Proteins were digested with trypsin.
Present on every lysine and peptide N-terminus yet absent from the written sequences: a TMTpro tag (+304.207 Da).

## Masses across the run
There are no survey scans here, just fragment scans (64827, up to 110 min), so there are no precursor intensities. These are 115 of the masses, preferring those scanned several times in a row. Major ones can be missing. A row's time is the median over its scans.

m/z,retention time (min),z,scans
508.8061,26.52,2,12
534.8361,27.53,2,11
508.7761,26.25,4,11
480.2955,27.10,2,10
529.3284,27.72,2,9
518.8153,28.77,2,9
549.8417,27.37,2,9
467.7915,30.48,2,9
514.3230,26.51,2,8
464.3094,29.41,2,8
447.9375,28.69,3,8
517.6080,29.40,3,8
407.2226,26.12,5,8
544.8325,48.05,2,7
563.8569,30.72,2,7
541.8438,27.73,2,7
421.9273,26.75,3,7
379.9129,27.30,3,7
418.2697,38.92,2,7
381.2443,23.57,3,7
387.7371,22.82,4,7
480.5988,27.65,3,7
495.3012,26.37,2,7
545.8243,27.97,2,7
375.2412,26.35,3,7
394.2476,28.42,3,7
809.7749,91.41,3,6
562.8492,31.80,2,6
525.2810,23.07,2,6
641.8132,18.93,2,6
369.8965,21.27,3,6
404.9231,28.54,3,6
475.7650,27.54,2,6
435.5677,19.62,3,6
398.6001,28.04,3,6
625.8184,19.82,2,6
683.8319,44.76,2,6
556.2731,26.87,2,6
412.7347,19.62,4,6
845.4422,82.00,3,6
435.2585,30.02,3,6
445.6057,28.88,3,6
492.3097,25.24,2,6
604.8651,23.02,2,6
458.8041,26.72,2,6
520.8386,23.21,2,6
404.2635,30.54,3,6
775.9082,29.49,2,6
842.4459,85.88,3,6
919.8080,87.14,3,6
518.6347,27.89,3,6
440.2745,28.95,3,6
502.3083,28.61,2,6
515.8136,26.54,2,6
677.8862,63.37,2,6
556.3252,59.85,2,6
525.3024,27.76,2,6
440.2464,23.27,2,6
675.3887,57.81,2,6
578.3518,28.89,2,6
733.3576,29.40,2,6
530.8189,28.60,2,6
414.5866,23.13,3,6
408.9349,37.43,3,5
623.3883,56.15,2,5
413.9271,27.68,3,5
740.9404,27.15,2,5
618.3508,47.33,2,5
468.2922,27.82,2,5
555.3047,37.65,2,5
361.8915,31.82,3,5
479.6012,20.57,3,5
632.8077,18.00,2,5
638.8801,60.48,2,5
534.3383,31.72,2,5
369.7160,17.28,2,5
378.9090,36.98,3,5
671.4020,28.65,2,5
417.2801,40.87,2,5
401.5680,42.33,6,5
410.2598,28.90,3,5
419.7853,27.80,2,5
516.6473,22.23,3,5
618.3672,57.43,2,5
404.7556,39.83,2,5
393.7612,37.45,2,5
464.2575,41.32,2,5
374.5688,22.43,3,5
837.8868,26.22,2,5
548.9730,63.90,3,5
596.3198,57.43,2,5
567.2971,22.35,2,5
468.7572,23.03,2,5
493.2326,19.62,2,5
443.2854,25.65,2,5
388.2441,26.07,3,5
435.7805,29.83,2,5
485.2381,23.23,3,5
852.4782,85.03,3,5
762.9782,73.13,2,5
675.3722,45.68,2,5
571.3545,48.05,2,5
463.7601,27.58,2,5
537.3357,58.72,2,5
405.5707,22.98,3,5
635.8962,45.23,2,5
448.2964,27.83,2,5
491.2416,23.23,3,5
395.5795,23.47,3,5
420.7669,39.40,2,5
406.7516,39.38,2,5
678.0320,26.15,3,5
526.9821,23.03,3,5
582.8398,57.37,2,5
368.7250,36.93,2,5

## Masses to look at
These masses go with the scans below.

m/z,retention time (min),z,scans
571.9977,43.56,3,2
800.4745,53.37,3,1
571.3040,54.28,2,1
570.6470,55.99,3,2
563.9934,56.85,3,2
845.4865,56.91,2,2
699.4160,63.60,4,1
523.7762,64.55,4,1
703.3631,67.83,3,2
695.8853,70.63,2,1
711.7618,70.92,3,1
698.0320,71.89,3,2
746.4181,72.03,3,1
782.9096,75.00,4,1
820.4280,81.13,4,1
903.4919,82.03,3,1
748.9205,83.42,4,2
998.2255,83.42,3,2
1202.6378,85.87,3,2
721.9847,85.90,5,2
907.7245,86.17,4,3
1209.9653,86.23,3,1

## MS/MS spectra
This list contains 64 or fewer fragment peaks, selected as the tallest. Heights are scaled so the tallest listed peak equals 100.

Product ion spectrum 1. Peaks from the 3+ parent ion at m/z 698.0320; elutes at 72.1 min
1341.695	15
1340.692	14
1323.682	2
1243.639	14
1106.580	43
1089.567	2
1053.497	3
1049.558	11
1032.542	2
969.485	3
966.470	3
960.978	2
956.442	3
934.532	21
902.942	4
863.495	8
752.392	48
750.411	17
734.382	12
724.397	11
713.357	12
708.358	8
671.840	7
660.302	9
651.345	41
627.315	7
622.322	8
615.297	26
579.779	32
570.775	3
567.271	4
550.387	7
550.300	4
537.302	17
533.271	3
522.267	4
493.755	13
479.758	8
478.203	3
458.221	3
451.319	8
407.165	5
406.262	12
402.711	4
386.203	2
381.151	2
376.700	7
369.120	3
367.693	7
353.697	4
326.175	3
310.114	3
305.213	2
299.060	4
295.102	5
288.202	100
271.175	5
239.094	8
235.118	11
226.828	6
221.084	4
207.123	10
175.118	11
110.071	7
Putative peptide: TMNTPHGDAITVFDLR - almost certain, 99%
Marked peaks: 110.071 -> immonium H; 175.118 -> y(1); 207.123 -> int. PH-CO; 235.118 -> int. PH; 271.175 -> y(2)-NH3; 288.202 -> y(2); 305.213 -> cleaved tag; 310.114 -> int. HGD; 381.151 -> int. HGDA; 386.203 -> y(3)-NH3; 406.262 -> b(1); 407.165 -> int. PHGD; 478.203 -> int. PHGDA; 493.755 -> b(6)²⁺; 522.267 -> b(7)²⁺; 533.271 -> y(4)-NH3; 537.302 -> b(2); 550.300 -> y(4); 570.775 -> b(8)-H2O²⁺; 579.779 -> b(8)²⁺; 615.297 -> b(9)²⁺; 622.322 -> y(11)²⁺; 651.345 -> b(3); 671.840 -> b(10)²⁺; 713.357 -> b(11)-H2O²⁺; 724.397 -> a(4); 734.382 -> b(4)-H2O; 750.411 -> y(6); 752.392 -> b(4); 863.495 -> y(7); 902.942 -> b(14)²⁺; 934.532 -> y(8); 1032.542 -> y(9)-NH3; 1049.558 -> y(9); 1106.580 -> y(10); 1243.639 -> y(11); 1340.692 -> y(12); 1341.695 -> y(12) 13C

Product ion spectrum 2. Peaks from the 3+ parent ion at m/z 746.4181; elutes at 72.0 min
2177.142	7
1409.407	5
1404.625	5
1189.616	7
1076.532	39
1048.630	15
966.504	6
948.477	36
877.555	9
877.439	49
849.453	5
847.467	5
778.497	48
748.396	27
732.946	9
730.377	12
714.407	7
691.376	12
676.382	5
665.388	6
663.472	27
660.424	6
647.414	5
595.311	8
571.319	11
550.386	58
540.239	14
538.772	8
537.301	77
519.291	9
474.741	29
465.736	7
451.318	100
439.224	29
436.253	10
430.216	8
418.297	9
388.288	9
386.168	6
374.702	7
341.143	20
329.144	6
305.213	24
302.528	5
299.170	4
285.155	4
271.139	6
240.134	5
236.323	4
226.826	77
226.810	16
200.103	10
Putative peptide: MTPGGQ(deam)AQIGNVDLVK - almost certain, 99%
Marked peaks: 200.103 -> int. AQ; 271.139 -> int. GNV; 285.155 -> int. IGN; 299.170 -> int. QIG; 305.213 -> cleaved tag; 329.144 -> int. Q(deam)AQ; 341.143 -> int. PGGQ(deam); 386.168 -> int. GQ(deam)AQ; 436.253 -> b(1); 451.318 -> y(1); 519.291 -> b(2)-H2O; 537.301 -> b(2); 540.239 -> int. PGGQ(deam)AQ; 550.386 -> y(2); 663.472 -> y(3); 691.376 -> b(4); 748.396 -> b(5); 778.497 -> y(4); 877.439 -> b(6); 948.477 -> b(7); 1048.630 -> y(7); 1076.532 -> b(8); 1189.616 -> b(9)

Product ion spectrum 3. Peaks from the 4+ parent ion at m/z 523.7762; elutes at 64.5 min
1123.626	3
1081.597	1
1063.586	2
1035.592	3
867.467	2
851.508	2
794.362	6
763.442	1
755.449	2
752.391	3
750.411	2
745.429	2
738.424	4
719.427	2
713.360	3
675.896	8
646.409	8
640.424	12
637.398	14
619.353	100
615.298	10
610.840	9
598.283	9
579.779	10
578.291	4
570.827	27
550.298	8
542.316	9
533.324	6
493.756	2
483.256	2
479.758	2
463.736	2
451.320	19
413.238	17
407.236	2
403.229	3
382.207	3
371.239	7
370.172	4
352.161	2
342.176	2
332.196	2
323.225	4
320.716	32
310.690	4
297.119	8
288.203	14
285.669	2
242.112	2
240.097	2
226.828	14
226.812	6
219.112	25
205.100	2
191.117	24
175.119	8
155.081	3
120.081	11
Same neutral mass as scan 1, in a different charge state, but 8 min earlier. The peaks in common include scan 1's b(4), b(6)²⁺, b(8)²⁺, b(9)²⁺, y(1), y(2), y(4) and y(6).
Putative peptide: TMNTPHGDAITVFDLR - highly likely, 90%
Marked peaks: 120.081 -> immonium F; 175.119 -> y(1); 288.203 -> y(2); 403.229 -> y(3); 493.756 -> b(6)²⁺; 550.298 -> y(4); 579.779 -> b(8)²⁺; 615.298 -> b(9)²⁺; 713.360 -> b(11)-H2O²⁺; 750.411 -> y(6); 752.391 -> b(4)

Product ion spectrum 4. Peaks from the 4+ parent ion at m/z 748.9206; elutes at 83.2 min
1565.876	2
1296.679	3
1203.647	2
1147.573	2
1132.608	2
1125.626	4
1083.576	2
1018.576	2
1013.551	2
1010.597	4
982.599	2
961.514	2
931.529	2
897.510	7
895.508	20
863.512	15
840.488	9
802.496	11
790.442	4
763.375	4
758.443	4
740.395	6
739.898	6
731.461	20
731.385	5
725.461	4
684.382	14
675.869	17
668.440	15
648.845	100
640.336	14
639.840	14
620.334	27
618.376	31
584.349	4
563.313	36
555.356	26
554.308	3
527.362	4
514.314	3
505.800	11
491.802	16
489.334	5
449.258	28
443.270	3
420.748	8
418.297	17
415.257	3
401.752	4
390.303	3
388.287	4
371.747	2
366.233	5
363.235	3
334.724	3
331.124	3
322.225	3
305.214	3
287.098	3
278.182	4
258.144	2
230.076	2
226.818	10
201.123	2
Putative peptide: IAEIATDNAPIKADVVDM(ox)VINR - almost certain, 99%
Marked peaks: 305.214 -> cleaved tag; 331.124 -> int. TDN; 390.303 -> a(1); 418.297 -> b(1); 489.334 -> b(2); 584.349 -> y(5)-CH4SO; 618.376 -> b(3); 731.461 -> b(4); 758.443 -> y(11)-CH4SO²⁺; 763.375 -> y(6); 790.442 -> y(11)²⁺; 802.496 -> b(5); 863.512 -> y(13)-CH4SO²⁺; 895.508 -> y(13)²⁺; 897.510 -> y(8)-CH4SO; 961.514 -> y(8); 1018.576 -> b(7); 1083.576 -> y(10)-CH4SO; 1132.608 -> b(8); 1147.573 -> y(10); 1203.647 -> b(9)

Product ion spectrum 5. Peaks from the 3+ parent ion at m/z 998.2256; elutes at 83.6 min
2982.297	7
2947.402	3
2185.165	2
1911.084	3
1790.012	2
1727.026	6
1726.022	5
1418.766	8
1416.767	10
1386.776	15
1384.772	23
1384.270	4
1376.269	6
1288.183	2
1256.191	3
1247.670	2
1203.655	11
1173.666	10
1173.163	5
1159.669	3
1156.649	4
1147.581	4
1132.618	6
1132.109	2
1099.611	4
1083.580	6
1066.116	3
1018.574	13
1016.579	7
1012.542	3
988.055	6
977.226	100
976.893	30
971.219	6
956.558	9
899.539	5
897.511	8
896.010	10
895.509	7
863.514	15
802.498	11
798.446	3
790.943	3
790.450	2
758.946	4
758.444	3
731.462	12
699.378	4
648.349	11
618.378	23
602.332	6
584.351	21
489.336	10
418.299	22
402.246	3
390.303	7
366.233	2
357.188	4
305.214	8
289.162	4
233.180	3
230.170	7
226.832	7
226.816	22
The same neutral mass as scan 4, in a different charge state and at about the same time. Recurring here: that scan's b(4), b(5), b(7), b(8), b(9), y(10), y(11)²⁺ and y(13)²⁺.
Putative peptide: IAEIATDNAPIKADVVDM(ox)VINR - almost certain, 99%
Marked peaks: 289.162 -> y(2); 305.214 -> cleaved tag; 390.303 -> a(1); 402.246 -> y(3); 418.299 -> b(1); 489.336 -> b(2); 584.351 -> y(5)-CH4SO; 618.378 -> b(3); 648.349 -> y(5); 699.378 -> y(6)-CH4SO; 731.462 -> b(4); 758.444 -> y(11)-CH4SO²⁺; 758.946 -> y(11)-CH4SO²⁺ 13C; 790.450 -> y(11)²⁺; 798.446 -> y(7)-CH4SO; 802.498 -> b(5); 863.514 -> y(13)-CH4SO²⁺; 895.509 -> y(13)²⁺; 896.010 -> y(13)²⁺ 13C; 897.511 -> y(8)-CH4SO; 976.893 -> precursor-CH4SO³⁺; 977.226 -> precursor-CH4SO³⁺ 13C; 988.055 -> y(15)²⁺; 1012.542 -> y(9)-CH4SO; 1016.579 -> b(14)²⁺; 1018.574 -> b(7); 1066.116 -> b(15)²⁺; 1083.580 -> y(10)-CH4SO; 1132.618 -> b(8); 1147.581 -> y(10); 1173.163 -> b(17)²⁺; 1173.666 -> b(17)²⁺ 13C; 1203.655 -> b(9); 1256.191 -> y(21)-CH4SO²⁺; 1288.183 -> y(21)²⁺; 1726.022 -> y(13)-CH4SO; 1727.026 -> y(13)-CH4SO 13C; 1790.012 -> y(13)

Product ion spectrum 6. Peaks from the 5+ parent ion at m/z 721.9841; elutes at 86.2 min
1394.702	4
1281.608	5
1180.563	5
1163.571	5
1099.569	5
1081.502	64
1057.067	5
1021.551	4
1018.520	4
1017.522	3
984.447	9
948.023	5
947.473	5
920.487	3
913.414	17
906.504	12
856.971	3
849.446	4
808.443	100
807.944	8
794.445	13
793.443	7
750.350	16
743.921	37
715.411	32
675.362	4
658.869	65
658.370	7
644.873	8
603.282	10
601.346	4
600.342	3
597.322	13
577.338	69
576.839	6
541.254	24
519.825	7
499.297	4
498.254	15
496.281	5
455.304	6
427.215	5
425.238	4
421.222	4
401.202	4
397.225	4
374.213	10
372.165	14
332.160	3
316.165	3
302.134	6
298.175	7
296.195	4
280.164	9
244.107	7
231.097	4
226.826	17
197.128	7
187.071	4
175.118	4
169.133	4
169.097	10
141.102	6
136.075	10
Putative peptide: KTAEDYLGEPVTEAVITVPAYFNDAQR - almost certain, 99%
Marked peaks: 136.075 -> immonium Y; 141.102 -> int. PA-CO; 169.097 -> int. PA; 169.133 -> int. PV-CO; 175.118 -> y(1); 187.071 -> int. GE; 197.128 -> int. PV; 231.097 -> int. TE; 280.164 -> int. PVT-H2O; 298.175 -> int. PVT; 302.134 -> int. TAE; 332.160 -> int. PAY; 374.213 -> y(3); 401.202 -> int. VTEA; 427.215 -> int. EPVT; 455.304 -> b(3)²⁺; 498.254 -> int. PVTEA; 519.825 -> b(4)²⁺; 541.254 -> y(9)²⁺; 577.338 -> b(5)²⁺; 597.322 -> int. PVTEAV; 603.282 -> y(5); 658.869 -> b(6)²⁺; 715.411 -> b(7)²⁺; 743.921 -> b(8)²⁺; 750.350 -> y(6); 808.443 -> b(9)²⁺; 856.971 -> b(10)²⁺; 906.504 -> b(11)²⁺; 913.414 -> y(7); 948.023 -> b(12)-H2O²⁺; 984.447 -> y(8); 1021.551 -> b(13)²⁺; 1057.067 -> b(14)²⁺; 1081.502 -> y(9); 1180.563 -> y(10); 1281.608 -> y(11); 1394.702 -> y(12)

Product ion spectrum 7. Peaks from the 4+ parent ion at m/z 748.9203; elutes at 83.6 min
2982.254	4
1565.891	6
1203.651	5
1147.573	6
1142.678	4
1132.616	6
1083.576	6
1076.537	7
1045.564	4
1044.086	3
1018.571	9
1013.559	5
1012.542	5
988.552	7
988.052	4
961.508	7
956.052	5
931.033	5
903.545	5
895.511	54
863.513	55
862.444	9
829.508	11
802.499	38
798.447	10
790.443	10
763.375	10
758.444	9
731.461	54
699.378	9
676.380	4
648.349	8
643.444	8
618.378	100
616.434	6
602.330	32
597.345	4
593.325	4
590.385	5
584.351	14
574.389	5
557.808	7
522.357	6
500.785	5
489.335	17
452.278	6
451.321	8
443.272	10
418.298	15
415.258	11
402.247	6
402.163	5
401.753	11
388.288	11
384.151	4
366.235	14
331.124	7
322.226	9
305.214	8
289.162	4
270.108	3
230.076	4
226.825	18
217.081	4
Same precursor as scan 4 and at about the same time. Recurring here: that scan's b(7), b(8), b(9), y(6), y(8), y(10), y(11)²⁺ and y(13)²⁺.
Putative peptide: IAEIATDNAPIKADVVDM(ox)VINR - almost certain, 99%
Marked peaks: 217.081 -> int. TD; 230.076 -> int. DN; 289.162 -> y(2); 305.214 -> cleaved tag; 331.124 -> int. TDN; 402.163 -> int. ATDN; 402.247 -> y(3); 418.298 -> b(1); 489.335 -> b(2); 584.351 -> y(5)-CH4SO; 590.385 -> a(3); 597.345 -> y(13)³⁺; 618.378 -> b(3); 643.444 -> int. PIK; 648.349 -> y(5); 699.378 -> y(6)-CH4SO; 731.461 -> b(4); 758.444 -> y(11)-CH4SO²⁺; 763.375 -> y(6); 790.443 -> y(11)²⁺; 798.447 -> y(7)-CH4SO; 802.499 -> b(5); 829.508 -> int. PIKAD; 862.444 -> y(7); 863.513 -> y(13)-CH4SO²⁺; 895.511 -> y(13)²⁺; 903.545 -> b(6); 931.033 -> y(14)²⁺; 956.052 -> y(15)-CH4SO²⁺; 961.508 -> y(8); 988.052 -> y(15)²⁺; 988.552 -> y(15)²⁺ 13C; 1012.542 -> y(9)-CH4SO; 1013.559 -> y(16)-CH4SO²⁺; 1018.571 -> b(7); 1045.564 -> y(16)²⁺; 1076.537 -> y(9); 1083.576 -> y(10)-CH4SO; 1132.616 -> b(8); 1147.573 -> y(10); 1203.651 -> b(9)

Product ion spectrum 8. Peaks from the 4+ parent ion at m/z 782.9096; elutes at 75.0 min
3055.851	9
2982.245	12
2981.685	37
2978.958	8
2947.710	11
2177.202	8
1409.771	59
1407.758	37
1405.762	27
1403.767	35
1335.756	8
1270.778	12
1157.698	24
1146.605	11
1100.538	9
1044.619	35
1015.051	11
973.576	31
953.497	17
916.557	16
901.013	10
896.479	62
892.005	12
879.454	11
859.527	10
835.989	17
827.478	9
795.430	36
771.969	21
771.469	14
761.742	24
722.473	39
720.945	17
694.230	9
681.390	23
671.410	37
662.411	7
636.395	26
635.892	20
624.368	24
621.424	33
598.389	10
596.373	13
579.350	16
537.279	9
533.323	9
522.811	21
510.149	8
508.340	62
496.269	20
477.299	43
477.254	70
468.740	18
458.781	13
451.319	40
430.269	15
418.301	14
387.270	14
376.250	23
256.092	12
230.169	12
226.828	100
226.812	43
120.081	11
Putative peptide: ATFGNMGMNDEETVALIGGGHTLGK - highly likely, 90%
Marked peaks: 120.081 -> immonium F; 376.250 -> b(1); 430.269 -> y(5)²⁺; 451.319 -> y(1); 458.781 -> y(6)²⁺; 477.299 -> b(2); 508.340 -> y(2); 596.373 -> a(3); 621.424 -> y(3); 624.368 -> b(3); 681.390 -> b(4); 722.473 -> y(4); 795.430 -> b(5); 859.527 -> y(5); 916.557 -> y(6); 973.576 -> y(7)

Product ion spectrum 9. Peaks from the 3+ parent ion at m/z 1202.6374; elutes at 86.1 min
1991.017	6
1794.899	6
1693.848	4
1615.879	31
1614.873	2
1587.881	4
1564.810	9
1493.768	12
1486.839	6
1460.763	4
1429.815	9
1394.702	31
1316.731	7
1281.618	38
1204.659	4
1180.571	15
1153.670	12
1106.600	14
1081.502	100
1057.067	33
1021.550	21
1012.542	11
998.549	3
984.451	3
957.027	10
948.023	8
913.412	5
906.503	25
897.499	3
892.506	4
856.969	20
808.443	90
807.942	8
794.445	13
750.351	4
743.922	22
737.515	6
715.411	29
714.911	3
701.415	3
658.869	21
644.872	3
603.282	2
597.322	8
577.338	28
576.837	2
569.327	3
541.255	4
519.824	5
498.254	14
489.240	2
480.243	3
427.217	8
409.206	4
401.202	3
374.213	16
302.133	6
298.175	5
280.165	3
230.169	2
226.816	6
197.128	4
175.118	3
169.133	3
The same neutral mass as scan 6, in a different charge state and at about the same time. The peaks in common include scan 6's y(6), y(7), y(8), y(9), y(9)²⁺, y(10), y(11) and y(12).
Putative peptide: KTAEDYLGEPVTEAVITVPAYFNDAQR - almost certain, 99%
Marked peaks: 169.133 -> int. PV-CO; 175.118 -> y(1); 197.128 -> int. PV; 280.165 -> int. PVT-H2O; 298.175 -> int. PVT; 302.133 -> int. TAE; 374.213 -> y(3); 401.202 -> int. VTEA; 427.217 -> int. EPVT; 489.240 -> y(4); 498.254 -> int. PVTEA; 519.824 -> b(4)²⁺; 541.255 -> y(9)²⁺; 577.338 -> b(5)²⁺; 597.322 -> int. PVTEAV; 603.282 -> y(5); 658.869 -> b(6)²⁺; 715.411 -> b(7)²⁺; 737.515 -> b(1); 743.922 -> b(8)²⁺; 750.351 -> y(6); 808.443 -> b(9)²⁺; 856.969 -> b(10)²⁺; 897.499 -> b(11)-H2O²⁺; 906.503 -> b(11)²⁺; 913.412 -> y(7); 948.023 -> b(12)-H2O²⁺; 957.027 -> b(12)²⁺; 984.451 -> y(8); 1012.542 -> b(13)-H2O²⁺; 1021.550 -> b(13)²⁺; 1057.067 -> b(14)²⁺; 1081.502 -> y(9); 1106.600 -> b(15)²⁺; 1153.670 -> b(5); 1180.571 -> y(10); 1204.659 -> b(17)-H2O²⁺; 1281.618 -> y(11); 1316.731 -> b(6); 1394.702 -> y(12); 1429.815 -> b(7); 1486.839 -> b(8); 1493.768 -> y(13); 1564.810 -> y(14); 1587.881 -> a(9); 1615.879 -> b(9); 1693.848 -> y(15); 1794.899 -> y(16); 1991.017 -> y(18)

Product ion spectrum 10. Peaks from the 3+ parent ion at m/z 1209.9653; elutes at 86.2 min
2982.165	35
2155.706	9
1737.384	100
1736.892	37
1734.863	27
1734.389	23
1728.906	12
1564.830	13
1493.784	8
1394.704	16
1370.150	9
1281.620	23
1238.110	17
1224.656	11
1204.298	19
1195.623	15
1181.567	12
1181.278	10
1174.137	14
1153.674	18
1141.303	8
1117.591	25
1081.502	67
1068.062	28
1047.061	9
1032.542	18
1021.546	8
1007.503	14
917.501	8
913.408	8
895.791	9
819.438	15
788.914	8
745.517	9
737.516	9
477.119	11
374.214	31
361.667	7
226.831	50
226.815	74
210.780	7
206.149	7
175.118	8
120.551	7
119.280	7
Compared with scan 9, this peptide measures about 21.98 Da heavier. The peaks in common include scan 9's y(1), y(3), y(7), y(9), y(11), y(12), y(13) and y(14). Moved by the same mass, divided by the ion's charge: scan 9's b(9)²⁺ to 819.438, b(11)²⁺ to 917.501, b(13)²⁺ to 1032.542, b(14)²⁺ to 1068.062, b(15)²⁺ to 1117.591.
Putative peptide: KTAEDYLGEPVTEAVITVPAYFNDAQR plus a sodium ion in place of a proton (+21.982 Da), site not determined - highly likely, 90%
Marked peaks: 175.118 -> y(1); 374.214 -> y(3); 737.516 -> b(1); 819.438 -> b(9)²⁺; 913.408 -> y(7); 917.501 -> b(11)²⁺; 1032.542 -> b(13)²⁺; 1068.062 -> b(14)²⁺; 1081.502 -> y(9); 1117.591 -> b(15)²⁺; 1153.674 -> b(5); 1174.137 -> b(16)²⁺; 1204.298 -> precursor-NH3³⁺; 1224.656 -> b(17)²⁺; 1238.110 -> y(22)²⁺; 1281.620 -> y(11); 1394.704 -> y(12); 1493.784 -> y(13); 1564.830 -> y(14)

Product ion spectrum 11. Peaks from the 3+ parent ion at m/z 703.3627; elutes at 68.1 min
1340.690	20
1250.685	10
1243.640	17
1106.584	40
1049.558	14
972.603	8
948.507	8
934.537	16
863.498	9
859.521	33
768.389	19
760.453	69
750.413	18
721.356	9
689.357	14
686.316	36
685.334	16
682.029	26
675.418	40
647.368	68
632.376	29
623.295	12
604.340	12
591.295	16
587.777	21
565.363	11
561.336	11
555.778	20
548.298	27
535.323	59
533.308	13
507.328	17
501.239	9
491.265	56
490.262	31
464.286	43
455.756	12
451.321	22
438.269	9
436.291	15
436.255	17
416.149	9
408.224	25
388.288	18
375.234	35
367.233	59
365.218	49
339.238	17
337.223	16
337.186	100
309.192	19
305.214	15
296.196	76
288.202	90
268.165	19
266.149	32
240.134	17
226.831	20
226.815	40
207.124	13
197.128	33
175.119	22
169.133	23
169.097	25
Relative to scan 3, this peptide measures about 15.99 Da heavier. Shared peaks include scan 3's y(1), y(2) and y(6). Shifted by that mass, divided by the ion's charge: scan 3's b(4) to 768.389, b(8)²⁺ to 587.777, b(9)²⁺ to 623.295.
Putative peptide: TM(ox)NTPHGDAITVFDLR - almost certain, 99%
Marked peaks: 175.119 -> y(1); 288.202 -> y(2); 305.214 -> cleaved tag; 587.777 -> b(8)²⁺; 623.295 -> b(9)²⁺; 682.029 -> precursor-CH4SO³⁺; 721.356 -> b(11)-H2O²⁺; 750.413 -> y(6); 768.389 -> b(4); 863.498 -> y(7); 934.537 -> y(8); 1049.558 -> y(9); 1106.584 -> y(10); 1243.640 -> y(11); 1340.690 -> y(12)

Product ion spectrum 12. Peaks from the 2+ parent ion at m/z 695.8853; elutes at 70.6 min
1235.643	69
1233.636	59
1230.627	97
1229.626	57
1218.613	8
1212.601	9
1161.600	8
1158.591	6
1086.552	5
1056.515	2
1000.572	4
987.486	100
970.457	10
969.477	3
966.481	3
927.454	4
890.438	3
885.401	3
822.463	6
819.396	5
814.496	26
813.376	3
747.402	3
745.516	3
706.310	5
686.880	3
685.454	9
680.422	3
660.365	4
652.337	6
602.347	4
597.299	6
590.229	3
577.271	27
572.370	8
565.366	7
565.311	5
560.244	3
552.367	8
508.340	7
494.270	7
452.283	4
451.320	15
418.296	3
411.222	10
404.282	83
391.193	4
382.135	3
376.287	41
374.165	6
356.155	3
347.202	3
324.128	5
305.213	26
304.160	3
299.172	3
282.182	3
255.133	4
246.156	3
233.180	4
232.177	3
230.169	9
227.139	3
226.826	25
Putative peptide: VPALEWSER - almost certain, 99%
Marked peaks: 282.182 -> int. PAL; 304.160 -> y(2); 305.213 -> cleaved tag; 374.165 -> y(3)-NH3; 376.287 -> a(1); 391.193 -> y(3); 404.282 -> b(1); 411.222 -> int. PALE; 560.244 -> y(4)-NH3; 572.370 -> b(3); 577.271 -> y(4); 597.299 -> int. PALEW; 685.454 -> b(4); 686.880 -> precursor-H2O²⁺; 706.310 -> y(5); 814.496 -> b(5); 819.396 -> y(6); 890.438 -> y(7); 969.477 -> y(8)-H2O; 970.457 -> y(8)-NH3; 987.486 -> y(8); 1000.572 -> b(6)

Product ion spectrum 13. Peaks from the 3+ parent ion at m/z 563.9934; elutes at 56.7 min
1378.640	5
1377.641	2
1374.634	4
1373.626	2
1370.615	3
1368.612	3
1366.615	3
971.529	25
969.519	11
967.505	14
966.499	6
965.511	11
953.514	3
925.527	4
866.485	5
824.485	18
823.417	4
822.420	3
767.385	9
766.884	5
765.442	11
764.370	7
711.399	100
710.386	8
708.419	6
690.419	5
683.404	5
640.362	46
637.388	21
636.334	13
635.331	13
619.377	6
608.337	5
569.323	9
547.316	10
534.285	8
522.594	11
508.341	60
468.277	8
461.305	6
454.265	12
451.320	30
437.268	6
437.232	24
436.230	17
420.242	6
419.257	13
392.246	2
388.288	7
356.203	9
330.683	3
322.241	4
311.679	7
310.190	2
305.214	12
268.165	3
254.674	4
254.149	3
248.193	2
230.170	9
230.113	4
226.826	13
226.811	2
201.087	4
Putative peptide: YTAAITGAEGK - almost certain, 99%
Marked peaks: 201.087 -> int. AE; 230.113 -> int. TGA; 254.674 -> y(2)²⁺; 305.214 -> cleaved tag; 310.190 -> y(3)-H2O²⁺; 451.320 -> y(1); 468.277 -> b(1); 508.341 -> y(2); 569.323 -> b(2); 619.377 -> y(3)-H2O; 637.388 -> y(3); 640.362 -> b(3); 683.404 -> a(4); 708.419 -> y(4); 711.399 -> b(4); 765.442 -> y(5); 824.485 -> b(5); 866.485 -> y(6); 925.527 -> b(6)

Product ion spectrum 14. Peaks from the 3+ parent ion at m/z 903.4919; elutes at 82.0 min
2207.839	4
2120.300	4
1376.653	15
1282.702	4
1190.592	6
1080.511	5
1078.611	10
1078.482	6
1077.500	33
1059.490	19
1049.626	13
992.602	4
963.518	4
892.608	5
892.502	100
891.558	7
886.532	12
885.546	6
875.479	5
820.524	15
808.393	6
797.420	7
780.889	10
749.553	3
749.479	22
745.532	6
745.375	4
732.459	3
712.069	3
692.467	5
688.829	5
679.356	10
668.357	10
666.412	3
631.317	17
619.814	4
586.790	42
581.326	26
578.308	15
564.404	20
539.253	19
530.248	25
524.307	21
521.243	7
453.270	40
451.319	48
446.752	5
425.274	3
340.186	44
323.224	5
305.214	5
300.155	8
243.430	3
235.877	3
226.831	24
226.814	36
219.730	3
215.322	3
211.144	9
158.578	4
Putative peptide: SGETED(-h2o)ATIADLAVGTAAGQIK - about even, 45%; or SGETEDAT(-h2o)IADLAVGTAAGQIK - about even, 45%
Same sequence; the site is what is uncertain.
Marked peaks, taking the likeliest candidate: 300.155 -> int. IAD; 305.214 -> cleaved tag; 451.319 -> y(1); 564.404 -> y(2); 578.308 -> b(3); 679.356 -> b(4); 692.467 -> y(3); 732.459 -> y(4)-NH3; 749.479 -> y(4); 808.393 -> b(5); 820.524 -> y(5); 891.558 -> y(6); 992.602 -> y(7); 1049.626 -> y(8); 1059.490 -> b(8)-H2O; 1077.500 -> b(8); 1190.592 -> b(9); 1376.653 -> b(11)

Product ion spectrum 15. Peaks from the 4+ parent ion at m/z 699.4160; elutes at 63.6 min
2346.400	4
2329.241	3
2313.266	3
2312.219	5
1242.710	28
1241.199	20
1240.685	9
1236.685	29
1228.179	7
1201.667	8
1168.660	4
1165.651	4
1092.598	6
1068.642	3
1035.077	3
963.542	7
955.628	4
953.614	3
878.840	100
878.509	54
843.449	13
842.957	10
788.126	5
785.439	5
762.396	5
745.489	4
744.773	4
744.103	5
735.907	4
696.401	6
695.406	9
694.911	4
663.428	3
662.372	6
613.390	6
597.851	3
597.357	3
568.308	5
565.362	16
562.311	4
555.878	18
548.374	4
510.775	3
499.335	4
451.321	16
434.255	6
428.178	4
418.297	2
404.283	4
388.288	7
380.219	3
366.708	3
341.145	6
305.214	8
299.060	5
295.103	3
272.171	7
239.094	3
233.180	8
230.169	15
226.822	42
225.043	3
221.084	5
Putative peptide: EQAEKEFVDIKNK - almost certain, 99%
Marked peaks: 305.214 -> cleaved tag; 434.255 -> b(1); 451.321 -> y(1); 499.335 -> y(3)²⁺; 555.878 -> y(4)²⁺; 562.311 -> b(2); 565.362 -> y(2); 597.851 -> b(5)²⁺; 613.390 -> y(5)²⁺; 662.372 -> b(6)²⁺; 694.911 -> precursor-H2O⁴⁺; 735.907 -> b(7)²⁺; 744.103 -> b(11)³⁺; 762.396 -> b(4); 785.439 -> b(8)²⁺; 842.957 -> b(9)²⁺

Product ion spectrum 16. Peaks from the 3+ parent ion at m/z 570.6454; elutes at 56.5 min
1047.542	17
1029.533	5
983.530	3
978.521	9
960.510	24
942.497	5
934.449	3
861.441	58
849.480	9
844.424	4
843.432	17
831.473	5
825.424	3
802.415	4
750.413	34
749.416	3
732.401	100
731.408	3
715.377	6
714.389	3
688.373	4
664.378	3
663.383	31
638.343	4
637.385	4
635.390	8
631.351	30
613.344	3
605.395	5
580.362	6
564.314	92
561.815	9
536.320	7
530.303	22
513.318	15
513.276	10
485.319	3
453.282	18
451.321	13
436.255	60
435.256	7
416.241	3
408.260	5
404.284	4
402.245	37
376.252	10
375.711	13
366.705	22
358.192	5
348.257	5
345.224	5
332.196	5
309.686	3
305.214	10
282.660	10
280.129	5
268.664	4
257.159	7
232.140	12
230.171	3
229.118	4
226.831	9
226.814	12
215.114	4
Putative peptide: MQVSVETTQGLGR - almost certain, 99%
Marked peaks: 215.114 -> y(2)-NH3; 229.118 -> int. VE; 232.140 -> y(2); 305.214 -> cleaved tag; 345.224 -> y(3); 358.192 -> y(7)-NH3²⁺; 366.705 -> y(7)²⁺; 402.245 -> y(4); 408.260 -> a(1); 436.255 -> b(1); 513.276 -> y(5)-NH3; 530.303 -> y(5); 536.320 -> a(2); 564.314 -> b(2); 613.344 -> y(6)-H2O; 631.351 -> y(6); 635.390 -> a(3); 663.383 -> b(3); 714.389 -> y(7)-H2O; 715.377 -> y(7)-NH3; 732.401 -> y(7); 750.413 -> b(4); 831.473 -> b(5)-H2O; 843.432 -> y(8)-H2O; 849.480 -> b(5); 861.441 -> y(8); 942.497 -> y(9)-H2O; 960.510 -> y(9); 978.521 -> b(6); 1029.533 -> y(10)-H2O; 1047.542 -> y(10)

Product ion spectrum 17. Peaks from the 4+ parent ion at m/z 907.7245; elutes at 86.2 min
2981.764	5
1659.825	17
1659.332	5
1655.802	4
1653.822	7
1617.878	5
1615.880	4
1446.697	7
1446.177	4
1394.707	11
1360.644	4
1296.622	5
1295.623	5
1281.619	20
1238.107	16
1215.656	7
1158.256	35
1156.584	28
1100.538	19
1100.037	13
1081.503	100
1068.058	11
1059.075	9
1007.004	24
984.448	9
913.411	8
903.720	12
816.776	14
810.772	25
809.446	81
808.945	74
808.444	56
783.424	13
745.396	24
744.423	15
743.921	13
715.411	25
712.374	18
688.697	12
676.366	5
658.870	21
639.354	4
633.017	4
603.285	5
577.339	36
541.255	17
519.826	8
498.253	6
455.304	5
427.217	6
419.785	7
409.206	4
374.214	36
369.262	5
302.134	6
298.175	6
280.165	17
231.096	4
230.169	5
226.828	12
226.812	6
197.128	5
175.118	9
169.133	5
The same neutral mass as scan 10, at another charge and at about the same time. A modification may sit on another residue here, which would move the fragments between the two sites. The peaks in common include scan 10's b(14)²⁺, y(1), y(3), y(7), y(9), y(11), y(12) and y(22)²⁺.
Putative peptide: KTAEDYLGEPVTEAVITVPAYFNDAQR plus a sodium ion in place of a proton (+21.982 Da), site not determined - highly likely, 90%
Marked peaks: 169.133 -> int. PV-CO; 175.118 -> y(1); 197.128 -> int. PV; 280.165 -> int. PVT-H2O; 298.175 -> int. PVT; 302.134 -> int. TAE; 369.262 -> b(1)²⁺; 374.214 -> y(3); 419.785 -> b(2)²⁺; 427.217 -> int. EPVT; 455.304 -> b(3)²⁺; 519.826 -> b(4)²⁺; 541.255 -> y(9)²⁺; 577.339 -> b(5)²⁺; 603.285 -> y(5); 658.870 -> b(6)²⁺; 715.411 -> b(7)²⁺; 743.921 -> b(8)²⁺; 744.423 -> b(8)²⁺ 13C; 808.444 -> b(9)²⁺; 808.945 -> b(9)²⁺ 13C; 809.446 -> b(9)²⁺ 13C2; 913.411 -> y(7); 984.448 -> y(8); 1007.004 -> y(18)²⁺; 1068.058 -> b(14)²⁺; 1081.503 -> y(9); 1100.037 -> y(20)²⁺; 1100.538 -> y(20)²⁺ 13C; 1156.584 -> y(21)²⁺; 1215.656 -> b(17)-H2O²⁺; 1238.107 -> y(22)²⁺; 1281.619 -> y(11); 1295.623 -> y(23)²⁺; 1394.707 -> y(12); 1446.177 -> y(26)²⁺; 1615.880 -> b(9)

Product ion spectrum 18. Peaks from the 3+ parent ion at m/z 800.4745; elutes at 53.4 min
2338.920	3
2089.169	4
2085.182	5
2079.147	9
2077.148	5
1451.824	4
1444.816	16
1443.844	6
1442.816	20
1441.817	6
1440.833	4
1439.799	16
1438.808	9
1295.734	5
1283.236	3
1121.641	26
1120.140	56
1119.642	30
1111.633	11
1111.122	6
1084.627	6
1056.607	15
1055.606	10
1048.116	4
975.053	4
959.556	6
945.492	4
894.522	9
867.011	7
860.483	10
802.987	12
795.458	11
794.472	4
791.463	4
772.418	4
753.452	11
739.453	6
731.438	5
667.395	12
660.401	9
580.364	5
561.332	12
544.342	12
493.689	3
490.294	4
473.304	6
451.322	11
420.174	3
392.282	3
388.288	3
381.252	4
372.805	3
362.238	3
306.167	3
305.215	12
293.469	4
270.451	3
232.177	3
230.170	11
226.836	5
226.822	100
Putative peptide: GQAVAEVNKVQSEK - almost certain, 99%
Marked peaks: 305.215 -> cleaved tag; 362.238 -> b(1); 451.322 -> y(1); 490.294 -> b(2); 561.332 -> b(3); 580.364 -> y(2); 660.401 -> b(4); 667.395 -> y(3); 731.438 -> b(5); 753.452 -> b(9)²⁺; 794.472 -> precursor-H2O³⁺; 795.458 -> y(4); 802.987 -> b(10)²⁺; 860.483 -> b(6); 867.011 -> b(11)²⁺; 894.522 -> y(5); 959.556 -> b(7); 975.053 -> b(13)²⁺

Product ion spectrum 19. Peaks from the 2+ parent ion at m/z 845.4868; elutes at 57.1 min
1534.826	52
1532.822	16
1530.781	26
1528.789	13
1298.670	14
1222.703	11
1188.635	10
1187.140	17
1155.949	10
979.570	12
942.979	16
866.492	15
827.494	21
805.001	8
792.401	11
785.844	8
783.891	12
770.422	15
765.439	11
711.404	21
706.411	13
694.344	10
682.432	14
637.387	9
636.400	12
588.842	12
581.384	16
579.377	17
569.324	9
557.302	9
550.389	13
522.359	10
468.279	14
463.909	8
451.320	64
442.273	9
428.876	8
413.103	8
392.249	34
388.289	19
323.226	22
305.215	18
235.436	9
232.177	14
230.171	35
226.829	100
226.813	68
Same neutral mass as scan 13, in a different charge state and at about the same time. The peaks in common include scan 13's b(1), b(2), b(4), y(1), y(3), y(5) and y(6).
Putative peptide: YTAAITGAEGK - almost certain, 99%
Marked peaks: 305.215 -> cleaved tag; 451.320 -> y(1); 468.279 -> b(1); 569.324 -> b(2); 637.387 -> y(3); 711.404 -> b(4); 765.439 -> y(5); 866.492 -> y(6); 979.570 -> y(7); 1222.703 -> y(10)

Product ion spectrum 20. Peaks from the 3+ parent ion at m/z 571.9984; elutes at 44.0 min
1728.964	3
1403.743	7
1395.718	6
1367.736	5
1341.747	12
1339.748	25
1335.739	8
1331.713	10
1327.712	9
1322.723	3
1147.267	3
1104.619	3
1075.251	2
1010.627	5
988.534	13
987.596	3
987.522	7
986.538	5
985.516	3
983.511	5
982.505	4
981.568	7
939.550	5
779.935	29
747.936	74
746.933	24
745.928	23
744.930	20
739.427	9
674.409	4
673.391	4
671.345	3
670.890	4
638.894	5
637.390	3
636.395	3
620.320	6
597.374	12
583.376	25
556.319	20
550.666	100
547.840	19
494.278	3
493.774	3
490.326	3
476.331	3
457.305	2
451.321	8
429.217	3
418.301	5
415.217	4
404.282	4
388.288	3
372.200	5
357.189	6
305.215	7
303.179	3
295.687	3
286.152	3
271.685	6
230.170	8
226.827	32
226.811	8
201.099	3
Putative peptide: LEKDVM(ox)AQR - highly likely, 90%
Marked peaks: 286.152 -> y(2)-NH3; 303.179 -> y(2); 305.215 -> cleaved tag; 357.189 -> y(3)-NH3; 418.301 -> b(1); 490.326 -> b(3)²⁺; 547.840 -> b(4)²⁺; 550.666 -> precursor-CH4SO³⁺; 556.319 -> y(5)-CH4SO; 597.374 -> b(5)²⁺; 620.320 -> y(5); 670.890 -> b(6)²⁺; 671.345 -> y(6)-CH4SO

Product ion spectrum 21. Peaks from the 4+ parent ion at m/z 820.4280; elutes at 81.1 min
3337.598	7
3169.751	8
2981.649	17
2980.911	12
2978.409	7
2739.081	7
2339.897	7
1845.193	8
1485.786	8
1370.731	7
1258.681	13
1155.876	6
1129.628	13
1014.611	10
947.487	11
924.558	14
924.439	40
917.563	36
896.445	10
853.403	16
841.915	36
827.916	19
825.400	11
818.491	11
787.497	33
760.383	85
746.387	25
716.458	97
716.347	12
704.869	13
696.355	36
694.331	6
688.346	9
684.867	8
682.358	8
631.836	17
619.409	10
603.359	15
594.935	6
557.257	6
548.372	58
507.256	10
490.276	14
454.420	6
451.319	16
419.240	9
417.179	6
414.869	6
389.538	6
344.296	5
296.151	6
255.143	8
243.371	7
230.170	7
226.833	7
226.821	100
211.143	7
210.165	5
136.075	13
Putative peptide: RYHQMLEEQYPLQEN(deam)GQILLAFPR - highly likely, 90%
Marked peaks: 136.075 -> immonium Y; 255.143 -> y(2)-NH3; 419.240 -> y(3); 490.276 -> y(4); 507.256 -> b(9)³⁺; 603.359 -> y(5); 631.836 -> b(7)²⁺; 684.867 -> y(12)-H2O²⁺; 696.355 -> b(8)²⁺; 760.383 -> b(9)²⁺; 841.915 -> b(10)²⁺; 1014.611 -> y(9); 1129.628 -> y(10); 1258.681 -> y(11)

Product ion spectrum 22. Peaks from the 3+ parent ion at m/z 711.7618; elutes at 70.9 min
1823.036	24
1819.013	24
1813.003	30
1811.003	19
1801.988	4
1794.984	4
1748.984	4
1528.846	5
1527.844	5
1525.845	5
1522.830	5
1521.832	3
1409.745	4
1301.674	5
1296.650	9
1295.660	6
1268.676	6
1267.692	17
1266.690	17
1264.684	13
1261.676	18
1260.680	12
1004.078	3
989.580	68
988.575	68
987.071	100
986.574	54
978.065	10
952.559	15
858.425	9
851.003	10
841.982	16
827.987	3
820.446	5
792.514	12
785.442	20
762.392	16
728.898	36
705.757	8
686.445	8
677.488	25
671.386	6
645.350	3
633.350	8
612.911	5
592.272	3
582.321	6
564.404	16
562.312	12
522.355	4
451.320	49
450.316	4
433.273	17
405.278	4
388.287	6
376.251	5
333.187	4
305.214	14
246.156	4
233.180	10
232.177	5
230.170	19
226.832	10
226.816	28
Putative peptide: QEAEFKDLIK - almost certain, 99%
Marked peaks: 305.214 -> cleaved tag; 405.278 -> a(1); 433.273 -> b(1); 451.320 -> y(1); 562.312 -> b(2); 564.404 -> y(2); 612.911 -> y(5)²⁺; 633.350 -> b(3); 671.386 -> b(6)²⁺; 677.488 -> y(3); 686.445 -> y(6)²⁺; 705.757 -> precursor-H2O³⁺; 728.898 -> b(7)²⁺; 762.392 -> b(4); 785.442 -> b(8)²⁺; 792.514 -> y(4); 841.982 -> b(9)²⁺; 851.003 -> y(9)²⁺

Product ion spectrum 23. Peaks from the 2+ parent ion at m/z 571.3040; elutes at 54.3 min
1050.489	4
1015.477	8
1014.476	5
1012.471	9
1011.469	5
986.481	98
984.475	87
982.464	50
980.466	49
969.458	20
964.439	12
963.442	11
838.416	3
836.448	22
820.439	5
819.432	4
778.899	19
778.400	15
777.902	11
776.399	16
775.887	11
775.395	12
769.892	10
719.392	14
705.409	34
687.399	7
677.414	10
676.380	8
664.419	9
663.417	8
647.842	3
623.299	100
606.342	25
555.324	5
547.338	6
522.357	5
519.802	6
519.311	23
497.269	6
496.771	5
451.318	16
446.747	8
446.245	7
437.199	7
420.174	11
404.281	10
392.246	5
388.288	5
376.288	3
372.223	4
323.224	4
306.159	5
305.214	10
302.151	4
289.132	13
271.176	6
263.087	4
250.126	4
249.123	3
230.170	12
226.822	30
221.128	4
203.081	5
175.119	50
Putative peptide: VDSVMMR - almost certain, 99%
Marked peaks: 175.119 -> y(1); 289.132 -> y(2)-NH3; 305.214 -> cleaved tag; 306.159 -> y(2); 376.288 -> a(1); 404.281 -> b(1); 420.174 -> y(3)-NH3; 437.199 -> y(3); 519.311 -> b(2); 606.342 -> b(3); 623.299 -> y(5); 677.414 -> a(4); 687.399 -> b(4)-H2O; 705.409 -> b(4); 836.448 -> b(5)

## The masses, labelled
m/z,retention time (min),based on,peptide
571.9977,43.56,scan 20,LEKDVM(ox)AQR
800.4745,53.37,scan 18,GQAVAEVNKVQSEK
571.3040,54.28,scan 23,VDSVMMR
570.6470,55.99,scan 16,MQVSVETTQGLGR
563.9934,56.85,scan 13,YTAAITGAEGK
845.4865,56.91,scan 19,YTAAITGAEGK
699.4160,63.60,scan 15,EQAEKEFVDIKNK
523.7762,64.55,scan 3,TMNTPHGDAITVFDLR
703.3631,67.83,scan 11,TM(ox)NTPHGDAITVFDLR
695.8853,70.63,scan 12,VPALEWSER
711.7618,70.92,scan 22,QEAEFKDLIK
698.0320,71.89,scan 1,TMNTPHGDAITVFDLR
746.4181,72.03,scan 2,MTPGGQ(deam)AQIGNVDLVK
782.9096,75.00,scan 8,ATFGNMGMNDEETVALIGGGHTLGK
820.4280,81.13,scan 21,RYHQMLEEQYPLQEN(deam)GQILLAFPR
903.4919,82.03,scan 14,SGETED(-h2o)ATIADLAVGTAAGQIK (site uncertain)
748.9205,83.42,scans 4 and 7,IAEIATDNAPIKADVVDM(ox)VINR
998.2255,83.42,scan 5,IAEIATDNAPIKADVVDM(ox)VINR
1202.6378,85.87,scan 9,KTAEDYLGEPVTEAVITVPAYFNDAQR
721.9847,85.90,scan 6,KTAEDYLGEPVTEAVITVPAYFNDAQR
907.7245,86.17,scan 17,KTAEDYLGEPVTEAVITVPAYFNDAQR with a sodium ion in place of a proton (+21.982 Da); the site is not settled
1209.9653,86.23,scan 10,KTAEDYLGEPVTEAVITVPAYFNDAQR + a sodium ion in place of a proton (+21.982 Da) (site open)